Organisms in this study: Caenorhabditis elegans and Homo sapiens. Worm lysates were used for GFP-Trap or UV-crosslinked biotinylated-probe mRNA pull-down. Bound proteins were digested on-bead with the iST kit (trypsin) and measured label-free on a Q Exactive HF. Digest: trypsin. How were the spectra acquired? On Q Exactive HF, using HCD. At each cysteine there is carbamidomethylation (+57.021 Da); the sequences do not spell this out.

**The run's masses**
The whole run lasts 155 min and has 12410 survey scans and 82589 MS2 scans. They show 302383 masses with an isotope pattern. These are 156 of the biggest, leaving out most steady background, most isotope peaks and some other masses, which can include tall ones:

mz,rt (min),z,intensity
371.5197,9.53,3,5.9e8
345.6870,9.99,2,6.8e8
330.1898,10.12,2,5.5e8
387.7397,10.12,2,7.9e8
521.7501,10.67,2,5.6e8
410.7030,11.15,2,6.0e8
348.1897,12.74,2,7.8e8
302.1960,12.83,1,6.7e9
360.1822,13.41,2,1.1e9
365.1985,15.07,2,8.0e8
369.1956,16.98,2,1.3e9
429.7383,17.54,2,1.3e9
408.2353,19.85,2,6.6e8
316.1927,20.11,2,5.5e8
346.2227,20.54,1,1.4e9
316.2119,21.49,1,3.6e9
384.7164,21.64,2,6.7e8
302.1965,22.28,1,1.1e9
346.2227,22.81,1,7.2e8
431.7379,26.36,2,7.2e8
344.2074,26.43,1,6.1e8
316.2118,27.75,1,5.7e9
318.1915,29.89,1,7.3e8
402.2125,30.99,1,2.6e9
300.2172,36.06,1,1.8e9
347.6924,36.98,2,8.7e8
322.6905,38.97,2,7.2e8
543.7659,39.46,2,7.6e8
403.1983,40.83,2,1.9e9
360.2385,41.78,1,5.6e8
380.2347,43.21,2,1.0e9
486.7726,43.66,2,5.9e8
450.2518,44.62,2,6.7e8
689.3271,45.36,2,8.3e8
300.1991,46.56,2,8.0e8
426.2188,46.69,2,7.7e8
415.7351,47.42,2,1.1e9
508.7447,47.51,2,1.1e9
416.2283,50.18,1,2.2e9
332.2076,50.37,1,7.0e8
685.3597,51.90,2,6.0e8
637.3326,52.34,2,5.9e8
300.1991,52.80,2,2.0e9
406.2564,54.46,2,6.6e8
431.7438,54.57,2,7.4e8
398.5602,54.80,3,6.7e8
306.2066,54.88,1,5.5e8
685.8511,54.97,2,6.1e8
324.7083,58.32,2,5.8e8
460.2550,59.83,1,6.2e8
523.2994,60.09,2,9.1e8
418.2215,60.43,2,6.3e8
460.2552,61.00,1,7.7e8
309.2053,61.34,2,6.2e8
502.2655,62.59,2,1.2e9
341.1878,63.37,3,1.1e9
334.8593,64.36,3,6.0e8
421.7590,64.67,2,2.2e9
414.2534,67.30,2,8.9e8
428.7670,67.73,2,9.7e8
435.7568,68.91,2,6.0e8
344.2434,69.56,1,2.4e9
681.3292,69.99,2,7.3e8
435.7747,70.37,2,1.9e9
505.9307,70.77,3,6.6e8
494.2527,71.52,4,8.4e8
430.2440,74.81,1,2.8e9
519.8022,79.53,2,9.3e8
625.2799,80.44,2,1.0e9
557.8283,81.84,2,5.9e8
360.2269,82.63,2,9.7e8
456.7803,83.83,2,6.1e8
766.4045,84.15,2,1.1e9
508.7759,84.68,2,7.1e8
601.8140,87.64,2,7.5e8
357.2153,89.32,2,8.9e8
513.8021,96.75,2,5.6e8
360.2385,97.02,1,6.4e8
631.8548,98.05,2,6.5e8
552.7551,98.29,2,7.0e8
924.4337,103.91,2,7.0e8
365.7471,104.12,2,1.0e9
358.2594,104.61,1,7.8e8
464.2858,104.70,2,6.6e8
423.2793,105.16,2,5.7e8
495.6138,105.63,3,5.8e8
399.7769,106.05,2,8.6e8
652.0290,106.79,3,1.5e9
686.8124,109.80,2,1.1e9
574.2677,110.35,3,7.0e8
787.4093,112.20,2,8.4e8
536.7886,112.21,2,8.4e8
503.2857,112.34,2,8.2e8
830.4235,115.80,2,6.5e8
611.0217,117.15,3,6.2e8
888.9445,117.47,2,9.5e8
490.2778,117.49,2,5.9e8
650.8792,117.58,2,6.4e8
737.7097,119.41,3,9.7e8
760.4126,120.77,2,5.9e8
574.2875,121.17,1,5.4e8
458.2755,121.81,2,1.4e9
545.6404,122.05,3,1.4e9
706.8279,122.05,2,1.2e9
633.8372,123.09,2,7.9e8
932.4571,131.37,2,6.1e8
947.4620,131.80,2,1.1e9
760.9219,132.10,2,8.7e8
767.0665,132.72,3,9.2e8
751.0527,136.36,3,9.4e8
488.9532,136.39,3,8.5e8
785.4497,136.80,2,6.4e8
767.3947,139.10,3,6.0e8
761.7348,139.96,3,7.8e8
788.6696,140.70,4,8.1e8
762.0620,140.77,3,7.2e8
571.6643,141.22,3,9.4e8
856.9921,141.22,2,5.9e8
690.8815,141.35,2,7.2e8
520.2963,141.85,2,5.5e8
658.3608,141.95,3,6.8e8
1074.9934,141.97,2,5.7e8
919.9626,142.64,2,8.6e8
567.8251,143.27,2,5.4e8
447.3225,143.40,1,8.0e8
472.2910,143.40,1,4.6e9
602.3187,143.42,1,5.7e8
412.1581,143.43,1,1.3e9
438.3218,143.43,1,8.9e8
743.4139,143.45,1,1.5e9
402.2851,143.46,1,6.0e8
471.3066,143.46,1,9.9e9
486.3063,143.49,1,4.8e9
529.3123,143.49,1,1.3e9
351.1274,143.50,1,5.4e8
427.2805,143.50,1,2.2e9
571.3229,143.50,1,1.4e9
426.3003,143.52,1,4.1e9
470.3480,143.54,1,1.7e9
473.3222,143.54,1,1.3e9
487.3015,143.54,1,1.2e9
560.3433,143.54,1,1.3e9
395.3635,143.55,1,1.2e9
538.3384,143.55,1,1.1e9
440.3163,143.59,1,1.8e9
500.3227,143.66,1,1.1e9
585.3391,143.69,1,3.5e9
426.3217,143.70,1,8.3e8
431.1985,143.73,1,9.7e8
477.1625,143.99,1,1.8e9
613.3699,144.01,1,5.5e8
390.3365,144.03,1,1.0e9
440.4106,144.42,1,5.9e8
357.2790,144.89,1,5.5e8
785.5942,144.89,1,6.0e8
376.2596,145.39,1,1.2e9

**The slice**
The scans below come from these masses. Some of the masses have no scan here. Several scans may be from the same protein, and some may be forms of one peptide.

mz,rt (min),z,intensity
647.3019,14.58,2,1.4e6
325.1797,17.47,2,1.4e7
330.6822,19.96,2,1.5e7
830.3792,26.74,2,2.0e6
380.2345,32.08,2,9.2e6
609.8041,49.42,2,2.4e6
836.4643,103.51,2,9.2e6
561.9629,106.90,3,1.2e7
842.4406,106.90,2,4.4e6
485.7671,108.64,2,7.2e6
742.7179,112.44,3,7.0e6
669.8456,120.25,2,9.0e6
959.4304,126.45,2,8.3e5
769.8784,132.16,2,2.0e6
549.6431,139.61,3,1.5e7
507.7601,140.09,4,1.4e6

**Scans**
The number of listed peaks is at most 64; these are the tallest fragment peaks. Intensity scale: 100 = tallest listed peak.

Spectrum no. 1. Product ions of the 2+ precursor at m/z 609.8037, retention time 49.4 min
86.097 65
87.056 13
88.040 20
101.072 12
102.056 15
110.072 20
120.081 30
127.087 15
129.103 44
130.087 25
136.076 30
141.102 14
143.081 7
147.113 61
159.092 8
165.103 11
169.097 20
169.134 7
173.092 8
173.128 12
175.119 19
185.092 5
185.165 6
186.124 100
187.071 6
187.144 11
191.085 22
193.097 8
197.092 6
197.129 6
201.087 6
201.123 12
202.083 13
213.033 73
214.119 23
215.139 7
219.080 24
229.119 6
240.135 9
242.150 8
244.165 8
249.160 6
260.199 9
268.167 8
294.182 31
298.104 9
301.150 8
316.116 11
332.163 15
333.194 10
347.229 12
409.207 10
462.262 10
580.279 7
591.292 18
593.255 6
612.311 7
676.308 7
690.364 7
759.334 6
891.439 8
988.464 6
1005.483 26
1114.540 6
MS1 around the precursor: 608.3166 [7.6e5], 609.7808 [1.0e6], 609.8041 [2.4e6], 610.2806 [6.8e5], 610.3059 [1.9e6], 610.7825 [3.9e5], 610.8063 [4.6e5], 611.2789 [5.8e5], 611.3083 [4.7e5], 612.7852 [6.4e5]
Proposed sequence: NVNSNVEDSLK (99%)
Source protein: hydroxymethylglutaryl-CoA lyase (CELE_Y71G12B.10, Q95XN1)
Peak assignments: 147.113 [y1]; 260.199 [y2]; 347.229 [y3]; 462.262 [y4]; 591.292 [y5]; 690.364 [y6]; 891.439 [y8]; 1005.483 [y9]; 214.119 [b2]; 129.103 [y1-H2O]; 130.087 [y1-NH3]; 988.464 [y9-NH3]; 197.092 [b2-NH3]; 87.056 [a1]; 186.124 [a2]; 301.150 [internal VNS]; 86.097 [L/I immonium]; 88.040 [D immonium]; 102.056 [E immonium]

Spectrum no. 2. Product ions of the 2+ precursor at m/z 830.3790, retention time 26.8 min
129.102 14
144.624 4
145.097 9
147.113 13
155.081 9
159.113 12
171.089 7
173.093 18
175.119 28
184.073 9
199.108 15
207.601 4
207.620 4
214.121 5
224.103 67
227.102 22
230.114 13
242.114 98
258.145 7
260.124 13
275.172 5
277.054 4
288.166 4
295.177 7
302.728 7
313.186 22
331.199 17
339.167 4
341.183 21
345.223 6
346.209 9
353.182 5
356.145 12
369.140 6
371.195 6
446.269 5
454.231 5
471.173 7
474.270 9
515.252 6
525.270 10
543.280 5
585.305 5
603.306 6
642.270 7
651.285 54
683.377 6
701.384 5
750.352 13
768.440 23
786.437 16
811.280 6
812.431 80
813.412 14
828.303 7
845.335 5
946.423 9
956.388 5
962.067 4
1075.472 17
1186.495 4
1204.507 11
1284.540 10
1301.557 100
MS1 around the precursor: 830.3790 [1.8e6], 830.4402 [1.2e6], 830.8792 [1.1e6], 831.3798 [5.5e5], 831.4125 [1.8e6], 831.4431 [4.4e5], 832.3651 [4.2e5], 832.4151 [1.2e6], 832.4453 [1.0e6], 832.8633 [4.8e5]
Proposed sequence: ATSVPEEDNNEQAQK (99%)
Source protein: MOG interacting and ectopic P-granules protein 1 (mep-1, Q21502)
Peak assignments: 147.113 [y1]; 275.172 [y2]; 346.209 [y3]; 474.270 [y4]; 603.306 [y5]; 946.423 [y8]; 1075.472 [y9]; 1204.507 [y10]; 1301.557 [y11]; 651.285 [y11(2+)]; 173.093 [b2]; 260.124 [b3]; 1186.495 [b11]; 129.102 [y1-H2O]; 258.145 [y2-NH3]; 585.305 [y5-H2O]; 1284.540 [y11-NH3]; 155.081 [b2-H2O]; 242.114 [b3-H2O]; 341.183 [b4-H2O]; 145.097 [a2]; 199.108 [internal PE-CO]; 227.102 [internal PE]; 356.145 [internal PEE]; 471.173 [internal PEED]

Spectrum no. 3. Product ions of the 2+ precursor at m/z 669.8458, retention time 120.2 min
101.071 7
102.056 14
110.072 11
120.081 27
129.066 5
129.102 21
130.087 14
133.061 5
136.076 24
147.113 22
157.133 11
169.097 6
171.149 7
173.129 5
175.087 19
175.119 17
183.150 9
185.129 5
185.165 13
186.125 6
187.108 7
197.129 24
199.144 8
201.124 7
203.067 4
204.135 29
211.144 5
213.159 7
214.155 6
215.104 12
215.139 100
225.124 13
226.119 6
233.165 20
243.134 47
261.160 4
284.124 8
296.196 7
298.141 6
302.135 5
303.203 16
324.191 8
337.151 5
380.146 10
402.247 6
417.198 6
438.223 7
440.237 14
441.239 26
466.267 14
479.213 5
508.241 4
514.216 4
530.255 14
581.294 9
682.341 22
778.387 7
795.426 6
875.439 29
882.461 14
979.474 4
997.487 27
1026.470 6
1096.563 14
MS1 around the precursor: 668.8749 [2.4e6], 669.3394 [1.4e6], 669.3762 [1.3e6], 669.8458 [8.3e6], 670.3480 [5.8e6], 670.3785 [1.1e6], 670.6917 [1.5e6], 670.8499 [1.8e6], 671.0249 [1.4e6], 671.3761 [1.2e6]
Proposed sequence: ELVDSITDYVGK (99%)
Source protein: MIF4G domain-containing protein (ifg-1, A0A486WX07)
Peak assignments: 147.113 [y1]; 204.135 [y2]; 303.203 [y3]; 466.267 [y4]; 581.294 [y5]; 682.341 [y6]; 795.426 [y7]; 882.461 [y8]; 997.487 [y9]; 1096.563 [y10]; 243.134 [b2]; 129.102 [y1-H2O]; 130.087 [y1-NH3]; 186.125 [y2-H2O]; 187.108 [y2-NH3]; 979.474 [y9-H2O]; 225.124 [b2-H2O]; 324.191 [b3-H2O]; 102.056 [a1]; 215.139 [a2]; 173.129 [internal SI-CO]; 185.165 [internal LV-CO]; 201.124 [internal SI]; 203.067 [internal DS]; 213.159 [internal LV]; 215.104 [internal VD]; 284.124 [internal VDS-H2O]; 302.135 [internal VDS]; 380.146 [internal TDY]; 417.198 [internal DSIT]; 479.213 [internal TDYV]; 136.076 [Y immonium]

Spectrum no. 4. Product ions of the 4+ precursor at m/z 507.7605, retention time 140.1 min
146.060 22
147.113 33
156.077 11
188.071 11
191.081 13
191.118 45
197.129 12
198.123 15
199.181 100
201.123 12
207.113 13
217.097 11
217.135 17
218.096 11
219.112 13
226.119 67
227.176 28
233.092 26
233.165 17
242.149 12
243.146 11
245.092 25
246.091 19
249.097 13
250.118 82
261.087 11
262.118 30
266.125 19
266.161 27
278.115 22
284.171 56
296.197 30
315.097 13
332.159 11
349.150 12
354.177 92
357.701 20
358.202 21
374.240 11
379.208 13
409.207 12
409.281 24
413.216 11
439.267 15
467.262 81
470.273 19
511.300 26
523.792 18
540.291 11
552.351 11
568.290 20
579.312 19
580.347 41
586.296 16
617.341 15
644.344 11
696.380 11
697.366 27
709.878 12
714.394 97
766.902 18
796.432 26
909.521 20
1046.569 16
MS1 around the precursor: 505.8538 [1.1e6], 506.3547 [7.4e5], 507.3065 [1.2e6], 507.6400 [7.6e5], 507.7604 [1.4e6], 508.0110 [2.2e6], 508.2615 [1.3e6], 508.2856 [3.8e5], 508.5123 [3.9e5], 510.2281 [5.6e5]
Proposed sequence: NYAFNMLQHLVADHQVK (99%)
Source protein: MOG interacting and ectopic P-granules protein 1 (mep-1, Q21502)
Peak assignments: 147.113 [y1]; 374.240 [y3]; 511.300 [y4]; 697.366 [y6]; 796.432 [y7]; 909.521 [y8]; 1046.569 [y9]; 523.792 [y9(2+)]; 709.878 [y12(2+)]; 766.902 [y13(2+)]; 278.115 [b2]; 349.150 [b3]; 579.312 [y10-NH3(2+)]; 261.087 [b2-NH3]; 250.118 [a2]; 379.208 [internal LQH]

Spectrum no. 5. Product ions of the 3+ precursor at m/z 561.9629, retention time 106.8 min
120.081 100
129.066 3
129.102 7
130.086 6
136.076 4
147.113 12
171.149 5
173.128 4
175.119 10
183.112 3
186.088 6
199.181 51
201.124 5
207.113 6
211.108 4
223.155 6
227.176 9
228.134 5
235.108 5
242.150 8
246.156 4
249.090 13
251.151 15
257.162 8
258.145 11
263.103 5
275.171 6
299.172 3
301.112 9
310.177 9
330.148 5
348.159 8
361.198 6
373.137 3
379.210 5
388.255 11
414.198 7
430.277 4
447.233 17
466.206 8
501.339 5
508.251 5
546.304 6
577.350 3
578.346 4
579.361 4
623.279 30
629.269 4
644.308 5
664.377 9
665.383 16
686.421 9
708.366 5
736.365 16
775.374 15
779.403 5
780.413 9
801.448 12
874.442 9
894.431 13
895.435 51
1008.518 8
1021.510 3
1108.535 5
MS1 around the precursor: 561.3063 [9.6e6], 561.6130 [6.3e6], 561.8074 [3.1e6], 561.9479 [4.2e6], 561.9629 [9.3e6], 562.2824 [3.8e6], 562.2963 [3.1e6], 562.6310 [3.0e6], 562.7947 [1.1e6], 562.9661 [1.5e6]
Proposed sequence: HLQEDLFDGQIIQK (99%)
Source protein: Paralyzed arrest at two-fold protein 6 (pat-6, O16785)
Peak assignments: 147.113 [y1]; 275.171 [y2]; 388.255 [y3]; 501.339 [y4]; 686.421 [y6]; 801.448 [y7]; 251.151 [b2]; 379.210 [b3]; 508.251 [b4]; 623.279 [b5]; 736.365 [b6]; 129.102 [y1-H2O]; 130.086 [y1-NH3]; 257.162 [y2-H2O]; 258.145 [y2-NH3]; 708.366 [y12-H2O(2+)]; 361.198 [b3-H2O]; 223.155 [a2]; 299.172 [internal GQI]; 373.137 [internal QED]; 414.198 [internal DGQI]; 120.081 [F immonium]
Probably co-isolated: M(ox)TVVQSFVNDVHYK [z=3] - 249.090 [b2]; 310.177 [y2]; 348.159 [b3]; 447.233 [y3]; 546.304 [y4]; 775.374 [y6]; 874.442 [y7]; 1021.510 [y8]

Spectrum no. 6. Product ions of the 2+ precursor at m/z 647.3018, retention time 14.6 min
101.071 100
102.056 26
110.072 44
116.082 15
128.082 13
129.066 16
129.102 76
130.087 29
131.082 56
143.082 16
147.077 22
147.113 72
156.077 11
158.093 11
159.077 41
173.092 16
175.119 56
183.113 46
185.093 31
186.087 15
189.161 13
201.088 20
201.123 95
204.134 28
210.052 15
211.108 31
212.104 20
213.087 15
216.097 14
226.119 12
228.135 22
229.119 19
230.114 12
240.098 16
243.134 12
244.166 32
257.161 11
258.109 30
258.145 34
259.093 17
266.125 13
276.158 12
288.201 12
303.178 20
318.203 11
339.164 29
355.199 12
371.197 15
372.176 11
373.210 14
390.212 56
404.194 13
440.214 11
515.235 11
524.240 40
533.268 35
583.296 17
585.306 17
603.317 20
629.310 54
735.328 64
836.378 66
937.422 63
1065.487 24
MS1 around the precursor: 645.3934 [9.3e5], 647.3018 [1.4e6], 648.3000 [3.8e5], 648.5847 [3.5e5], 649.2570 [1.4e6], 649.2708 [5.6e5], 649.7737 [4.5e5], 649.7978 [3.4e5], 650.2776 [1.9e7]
Proposed sequence: EVQTTSDTERQ (99%)
Source protein: MARVEL domain-containing protein (drr-1, O02268)
Peak assignments: 147.077 [y1]; 303.178 [y2]; 533.268 [y4]; 735.328 [y6]; 836.378 [y7]; 937.422 [y8]; 1065.487 [y9]; 229.119 [b2]; 129.066 [y1-H2O]; 524.240 [y9-H2O(2+)]; 211.108 [b2-H2O]; 339.164 [b3-H2O]; 440.214 [b4-H2O]; 102.056 [a1]; 201.123 [a2]; 101.071 [Q immonium]

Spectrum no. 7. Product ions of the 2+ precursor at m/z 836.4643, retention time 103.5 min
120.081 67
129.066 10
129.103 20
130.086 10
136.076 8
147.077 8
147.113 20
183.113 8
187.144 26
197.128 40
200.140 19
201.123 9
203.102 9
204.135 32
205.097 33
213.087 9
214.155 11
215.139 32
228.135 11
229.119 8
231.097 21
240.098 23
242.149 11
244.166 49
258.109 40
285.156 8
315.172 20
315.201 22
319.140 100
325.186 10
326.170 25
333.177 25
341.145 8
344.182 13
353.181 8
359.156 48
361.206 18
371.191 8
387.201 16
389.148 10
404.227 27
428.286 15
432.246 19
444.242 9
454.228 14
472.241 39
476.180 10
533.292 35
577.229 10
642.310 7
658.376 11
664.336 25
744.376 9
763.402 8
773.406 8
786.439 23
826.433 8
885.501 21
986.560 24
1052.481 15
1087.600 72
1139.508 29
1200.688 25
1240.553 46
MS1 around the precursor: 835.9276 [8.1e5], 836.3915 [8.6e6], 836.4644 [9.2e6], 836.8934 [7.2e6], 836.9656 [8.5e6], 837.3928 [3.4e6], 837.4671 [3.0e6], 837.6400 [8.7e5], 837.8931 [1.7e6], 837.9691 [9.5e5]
Proposed sequence: ITEQITTVQTELAPK (99%)
Source protein: Paralyzed arrest at two-fold protein 6 (pat-6, O16785)
Peak assignments: 147.113 [y1]; 244.166 [y2]; 315.201 [y3]; 428.286 [y4]; 658.376 [y6]; 786.439 [y7]; 885.501 [y8]; 986.560 [y9]; 1087.600 [y10]; 1200.688 [y11]; 215.139 [b2]; 344.182 [b3]; 472.241 [b4]; 129.103 [y1-H2O]; 130.086 [y1-NH3]; 197.128 [b2-H2O]; 326.170 [b3-H2O]; 454.228 [b4-H2O]; 187.144 [a2]; 444.242 [a4]; 341.145 [internal TEQ-H2O]; 353.181 [internal EQI-H2O]; 359.156 [internal TEQ]; 371.191 [internal EQI]

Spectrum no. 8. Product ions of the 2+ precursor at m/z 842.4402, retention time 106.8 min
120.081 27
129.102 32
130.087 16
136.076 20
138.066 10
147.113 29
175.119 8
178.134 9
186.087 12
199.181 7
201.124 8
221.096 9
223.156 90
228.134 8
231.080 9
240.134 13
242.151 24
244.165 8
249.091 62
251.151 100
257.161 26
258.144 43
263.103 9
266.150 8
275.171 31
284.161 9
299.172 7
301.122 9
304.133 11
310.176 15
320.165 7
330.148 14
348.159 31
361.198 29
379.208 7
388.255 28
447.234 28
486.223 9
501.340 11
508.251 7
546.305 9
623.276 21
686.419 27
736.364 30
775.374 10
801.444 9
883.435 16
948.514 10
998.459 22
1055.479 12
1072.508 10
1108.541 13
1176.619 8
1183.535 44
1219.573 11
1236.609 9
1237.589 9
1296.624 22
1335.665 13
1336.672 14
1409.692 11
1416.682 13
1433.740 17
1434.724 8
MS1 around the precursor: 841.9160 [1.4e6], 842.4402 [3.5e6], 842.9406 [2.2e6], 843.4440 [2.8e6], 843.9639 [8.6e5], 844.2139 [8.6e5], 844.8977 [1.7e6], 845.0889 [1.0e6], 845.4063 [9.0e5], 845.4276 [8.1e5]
Same neutral mass as scan 5, in a different charge state and at about the same time. Recurring here: that scan's b5, b6, y1, y2, y3, y4, y6 and y7.
Proposed sequence: HLQEDLFDGQIIQK (99%)
Source protein: Paralyzed arrest at two-fold protein 6 (pat-6, O16785)
Peak assignments: 147.113 [y1]; 275.171 [y2]; 388.255 [y3]; 501.340 [y4]; 686.419 [y6]; 801.444 [y7]; 948.514 [y8]; 1176.619 [y10]; 1433.740 [y12]; 251.151 [b2]; 379.208 [b3]; 508.251 [b4]; 623.276 [b5]; 736.364 [b6]; 883.435 [b7]; 998.459 [b8]; 1055.479 [b9]; 1183.535 [b10]; 1296.624 [b11]; 1409.692 [b12]; 129.102 [y1-H2O]; 130.087 [y1-NH3]; 257.161 [y2-H2O]; 258.144 [y2-NH3]; 361.198 [b3-H2O]; 223.156 [a2]; 186.087 [internal GQ]; 242.151 [internal LQ]; 263.103 [internal FD]; 299.172 [internal GQI]; 120.081 [F immonium]
Probably co-isolated: M(ox)TVVQSFVNDVHYK [z=2] - 249.091 [b2]; 310.176 [y2]; 348.159 [b3]; 447.234 [y3]; 546.305 [y4]; 775.374 [y6]; 1108.541 [y9]; 1335.665 [y11]

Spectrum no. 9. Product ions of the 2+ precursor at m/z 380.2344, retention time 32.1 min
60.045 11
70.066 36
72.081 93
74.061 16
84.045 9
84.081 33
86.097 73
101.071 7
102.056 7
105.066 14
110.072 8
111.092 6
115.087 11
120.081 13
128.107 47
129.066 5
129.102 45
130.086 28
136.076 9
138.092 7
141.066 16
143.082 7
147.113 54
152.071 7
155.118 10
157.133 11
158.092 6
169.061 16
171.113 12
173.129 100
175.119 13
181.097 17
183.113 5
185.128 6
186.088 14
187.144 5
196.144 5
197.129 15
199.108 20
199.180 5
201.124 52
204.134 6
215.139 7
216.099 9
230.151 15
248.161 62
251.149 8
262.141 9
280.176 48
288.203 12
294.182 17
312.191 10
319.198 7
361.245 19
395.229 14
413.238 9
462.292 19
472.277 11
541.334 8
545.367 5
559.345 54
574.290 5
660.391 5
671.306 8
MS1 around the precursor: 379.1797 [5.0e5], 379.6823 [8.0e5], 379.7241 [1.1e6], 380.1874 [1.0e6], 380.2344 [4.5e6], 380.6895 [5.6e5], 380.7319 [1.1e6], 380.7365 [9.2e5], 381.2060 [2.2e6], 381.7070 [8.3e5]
Proposed sequence: VTPTLTK (99%)
Source protein: MIF4G domain-containing protein (ifg-1, A0A486WX07)
Peak assignments: 147.113 [y1]; 248.161 [y2]; 361.245 [y3]; 462.292 [y4]; 559.345 [y5]; 280.176 [y5(2+)]; 660.391 [y6]; 201.124 [b2]; 129.102 [y1-H2O]; 130.086 [y1-NH3]; 230.151 [y2-H2O]; 541.334 [y5-H2O]; 183.113 [b2-H2O]; 173.129 [a2]; 171.113 [internal TP-CO]; 181.097 [internal TP-H2O]; 187.144 [internal TL-CO]; 197.129 [internal TL-H2O]; 199.108 [internal TP]; 215.139 [internal TL]; 294.182 [internal PTL-H2O]; 312.191 [internal PTL]; 413.238 [internal TPTL]; 70.066 [P immonium]; 72.081 [V immonium]; 74.061 [T immonium]; 84.081 [K-NH3 immonium]; 86.097 [L/I immonium]

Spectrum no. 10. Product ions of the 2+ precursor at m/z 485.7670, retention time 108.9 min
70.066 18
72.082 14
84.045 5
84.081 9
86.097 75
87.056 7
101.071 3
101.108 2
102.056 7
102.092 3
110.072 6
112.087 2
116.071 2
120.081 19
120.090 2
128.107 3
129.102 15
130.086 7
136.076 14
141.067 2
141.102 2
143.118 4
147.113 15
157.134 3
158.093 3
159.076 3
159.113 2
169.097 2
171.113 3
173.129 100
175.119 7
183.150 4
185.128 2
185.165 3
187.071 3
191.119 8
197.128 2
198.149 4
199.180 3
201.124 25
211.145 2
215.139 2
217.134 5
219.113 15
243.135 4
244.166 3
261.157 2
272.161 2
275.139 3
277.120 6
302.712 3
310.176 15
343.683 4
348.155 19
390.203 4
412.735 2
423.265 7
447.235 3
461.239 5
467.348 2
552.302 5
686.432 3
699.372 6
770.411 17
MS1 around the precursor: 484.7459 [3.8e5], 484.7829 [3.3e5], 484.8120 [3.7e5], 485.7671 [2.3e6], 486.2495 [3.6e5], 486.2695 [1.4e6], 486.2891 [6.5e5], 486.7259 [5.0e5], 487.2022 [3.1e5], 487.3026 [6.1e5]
Proposed sequence: SLAFELYK (99%)
Source protein: Rhodanese domain-containing protein (dhs-30, Q65ZI3)
Peak assignments: 147.113 [y1]; 310.176 [y2]; 423.265 [y3]; 552.302 [y4]; 699.372 [y5]; 770.411 [y6]; 201.124 [b2]; 272.161 [b3]; 129.102 [y1-H2O]; 130.086 [y1-NH3]; 173.129 [a2]; 244.166 [a3]; 157.134 [internal LA-CO]; 185.128 [internal LA]; 191.119 [internal AF-CO]; 215.139 [internal EL-CO]; 219.113 [internal AF]; 243.135 [internal EL]; 277.120 [internal FE]; 348.155 [internal AFE]; 390.203 [internal FEL]; 461.239 [internal LAFE]; 84.045 [E-H2O immonium]; 84.081 [K-NH3 immonium]; 86.097 [L/I immonium]; 101.108 [K immonium]; 102.056 [E immonium]; 120.081 [F immonium]; 136.076 [Y immonium]

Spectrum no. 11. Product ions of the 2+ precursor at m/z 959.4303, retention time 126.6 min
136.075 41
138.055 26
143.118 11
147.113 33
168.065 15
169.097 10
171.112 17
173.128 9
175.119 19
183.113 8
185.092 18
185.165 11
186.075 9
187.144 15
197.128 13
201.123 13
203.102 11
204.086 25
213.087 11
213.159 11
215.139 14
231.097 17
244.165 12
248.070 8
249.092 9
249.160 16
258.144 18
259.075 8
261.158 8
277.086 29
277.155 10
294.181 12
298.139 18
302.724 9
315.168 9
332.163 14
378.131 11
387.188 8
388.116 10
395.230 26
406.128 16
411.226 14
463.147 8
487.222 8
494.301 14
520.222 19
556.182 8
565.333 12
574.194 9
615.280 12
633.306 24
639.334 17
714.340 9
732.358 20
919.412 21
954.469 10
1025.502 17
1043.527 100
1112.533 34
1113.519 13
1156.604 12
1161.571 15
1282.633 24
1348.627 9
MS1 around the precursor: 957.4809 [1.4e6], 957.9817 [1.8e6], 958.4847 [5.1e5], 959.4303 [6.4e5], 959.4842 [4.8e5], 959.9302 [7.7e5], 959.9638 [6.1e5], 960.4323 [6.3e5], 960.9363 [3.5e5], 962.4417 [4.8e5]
Proposed sequence: TEM(ox)EEGLSAEMEAVTFK (99%)
Source protein: MIF4G domain-containing protein (ifg-1, A0A486WX07)
Peak assignments: 147.113 [y1]; 294.181 [y2]; 395.230 [y3]; 494.301 [y4]; 565.333 [y5]; 954.469 [y8]; 1025.502 [y9]; 1112.533 [y10]; 1282.633 [y12]; 231.097 [b2]; 378.131 [b3]; 277.155 [y2-NH3]; 633.306 [y12-NH3(2+)]; 213.087 [b2-H2O]; 203.102 [a2]; 387.188 [internal EGLS]; 388.116 [internal EM(ox)E-H2O]; 406.128 [internal EM(ox)E]; 463.147 [internal M(ox)EEG]
Probably co-isolated: GISCENTIPEAILDEEK [z=2] - 171.112 [b2]; 258.144 [b3]; 520.222 [y4]; 1043.527 [y9]; 1156.604 [y10]

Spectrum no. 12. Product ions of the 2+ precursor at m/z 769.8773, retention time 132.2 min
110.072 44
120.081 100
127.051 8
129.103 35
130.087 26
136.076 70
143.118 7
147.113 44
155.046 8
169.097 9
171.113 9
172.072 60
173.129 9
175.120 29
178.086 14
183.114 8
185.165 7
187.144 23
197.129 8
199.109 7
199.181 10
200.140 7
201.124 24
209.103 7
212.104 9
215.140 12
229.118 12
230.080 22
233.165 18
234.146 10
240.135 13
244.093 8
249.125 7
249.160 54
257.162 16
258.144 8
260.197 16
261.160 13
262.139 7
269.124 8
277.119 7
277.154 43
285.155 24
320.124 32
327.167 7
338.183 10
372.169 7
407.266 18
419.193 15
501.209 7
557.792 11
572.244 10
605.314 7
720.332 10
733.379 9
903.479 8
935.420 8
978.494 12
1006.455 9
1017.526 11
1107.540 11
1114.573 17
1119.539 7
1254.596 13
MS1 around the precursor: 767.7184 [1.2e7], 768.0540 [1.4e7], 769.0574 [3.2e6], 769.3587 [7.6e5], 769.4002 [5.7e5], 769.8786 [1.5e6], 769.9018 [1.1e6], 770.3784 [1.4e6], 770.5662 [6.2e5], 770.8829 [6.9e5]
Proposed sequence: GNIFENEDNVFLK (99%)
Source protein: MARVEL domain-containing protein (drr-1, O02268)
Peak assignments: 147.113 [y1]; 260.197 [y2]; 407.266 [y3]; 978.494 [y8]; 1107.540 [y9]; 1254.596 [y10]; 172.072 [b2]; 285.155 [b3]; 129.103 [y1-H2O]; 130.087 [y1-NH3]; 155.046 [b2-NH3]; 257.162 [a3]; 120.081 [F immonium]

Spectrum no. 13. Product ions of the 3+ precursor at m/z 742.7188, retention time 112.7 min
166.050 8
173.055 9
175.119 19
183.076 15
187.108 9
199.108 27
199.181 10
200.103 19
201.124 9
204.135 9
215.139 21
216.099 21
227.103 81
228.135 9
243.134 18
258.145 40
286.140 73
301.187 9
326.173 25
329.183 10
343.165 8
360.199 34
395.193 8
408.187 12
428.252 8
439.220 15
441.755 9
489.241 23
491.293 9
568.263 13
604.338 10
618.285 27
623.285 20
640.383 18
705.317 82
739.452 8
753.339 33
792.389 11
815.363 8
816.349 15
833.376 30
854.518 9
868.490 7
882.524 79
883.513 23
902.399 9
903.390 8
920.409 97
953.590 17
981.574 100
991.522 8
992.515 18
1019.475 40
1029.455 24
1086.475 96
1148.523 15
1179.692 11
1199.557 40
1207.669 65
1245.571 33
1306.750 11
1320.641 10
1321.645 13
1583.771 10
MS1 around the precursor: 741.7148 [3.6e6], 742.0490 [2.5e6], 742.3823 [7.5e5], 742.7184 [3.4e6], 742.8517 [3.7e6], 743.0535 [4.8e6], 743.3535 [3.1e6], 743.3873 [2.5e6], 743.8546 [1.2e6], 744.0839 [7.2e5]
Proposed sequence: LEQIRIEVPEVSQSEEGQR (99%)
Source protein: Paralyzed arrest at two-fold protein 6 (pat-6, O16785)
Peak assignments: 175.119 [y1]; 360.199 [y3]; 489.241 [y4]; 618.285 [y5]; 705.317 [y6]; 833.376 [y7]; 920.409 [y8]; 1019.475 [y9]; 1148.523 [y10]; 1245.571 [y11]; 623.285 [y11(2+)]; 992.515 [y17(2+)]; 243.134 [b2]; 640.383 [b5]; 441.755 [b7(2+)]; 981.574 [b8]; 491.293 [b8(2+)]; 1207.669 [b10]; 604.338 [b10(2+)]; 1306.750 [b11]; 815.363 [y7-H2O]; 816.349 [y7-NH3]; 408.187 [y7-H2O(2+)]; 902.399 [y8-H2O]; 903.390 [y8-NH3]; 215.139 [a2]; 187.108 [internal VS]; 199.108 [internal PE-CO]; 216.099 [internal SQ]; 227.103 [internal PE]; 326.173 [internal EVP]

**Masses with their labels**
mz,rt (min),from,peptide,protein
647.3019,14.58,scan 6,EVQTTSDTERQ,drr-1
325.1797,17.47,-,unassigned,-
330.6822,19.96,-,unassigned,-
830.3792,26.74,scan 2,ATSVPEEDNNEQAQK,mep-1
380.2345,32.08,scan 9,VTPTLTK,ifg-1
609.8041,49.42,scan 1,NVNSNVEDSLK,hydroxymethylglutaryl-CoA lyase (Q95XN1)
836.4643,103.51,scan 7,ITEQITTVQTELAPK,pat-6
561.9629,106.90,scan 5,HLQEDLFDGQIIQK,pat-6
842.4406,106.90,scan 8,HLQEDLFDGQIIQK,pat-6
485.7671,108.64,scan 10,SLAFELYK,dhs-30
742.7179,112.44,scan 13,LEQIRIEVPEVSQSEEGQR,pat-6
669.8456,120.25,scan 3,ELVDSITDYVGK,ifg-1
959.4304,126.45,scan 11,TEM(ox)EEGLSAEMEAVTFK,ifg-1
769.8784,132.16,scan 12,GNIFENEDNVFLK,drr-1
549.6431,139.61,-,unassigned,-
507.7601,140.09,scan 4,NYAFNMLQHLVADHQVK,mep-1

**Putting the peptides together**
- Scans 2 and 4: 2 peptides of MOG interacting and ectopic P-granules protein 1 (mep-1, Q21502). These scans cover residues 232-246 and 802-818 of its 870 residues.
- Scans 3, 9 and 11: 3 peptides of MIF4G domain-containing protein (ifg-1, A0A486WX07). These scans cover residues 306-312, 969-980 and 1132-1148 of its 1160 residues.
- Scans 5, 7, 8 and 13: 3 peptides of Paralyzed arrest at two-fold protein 6 (pat-6, O16785). These scans cover residues 122-135, 140-158 and 234-248 of its 375 residues.
- Scans 6 and 12: 2 peptides of MARVEL domain-containing protein (drr-1, O02268). These scans cover residues 5-17 and 146-156 of its 174 residues.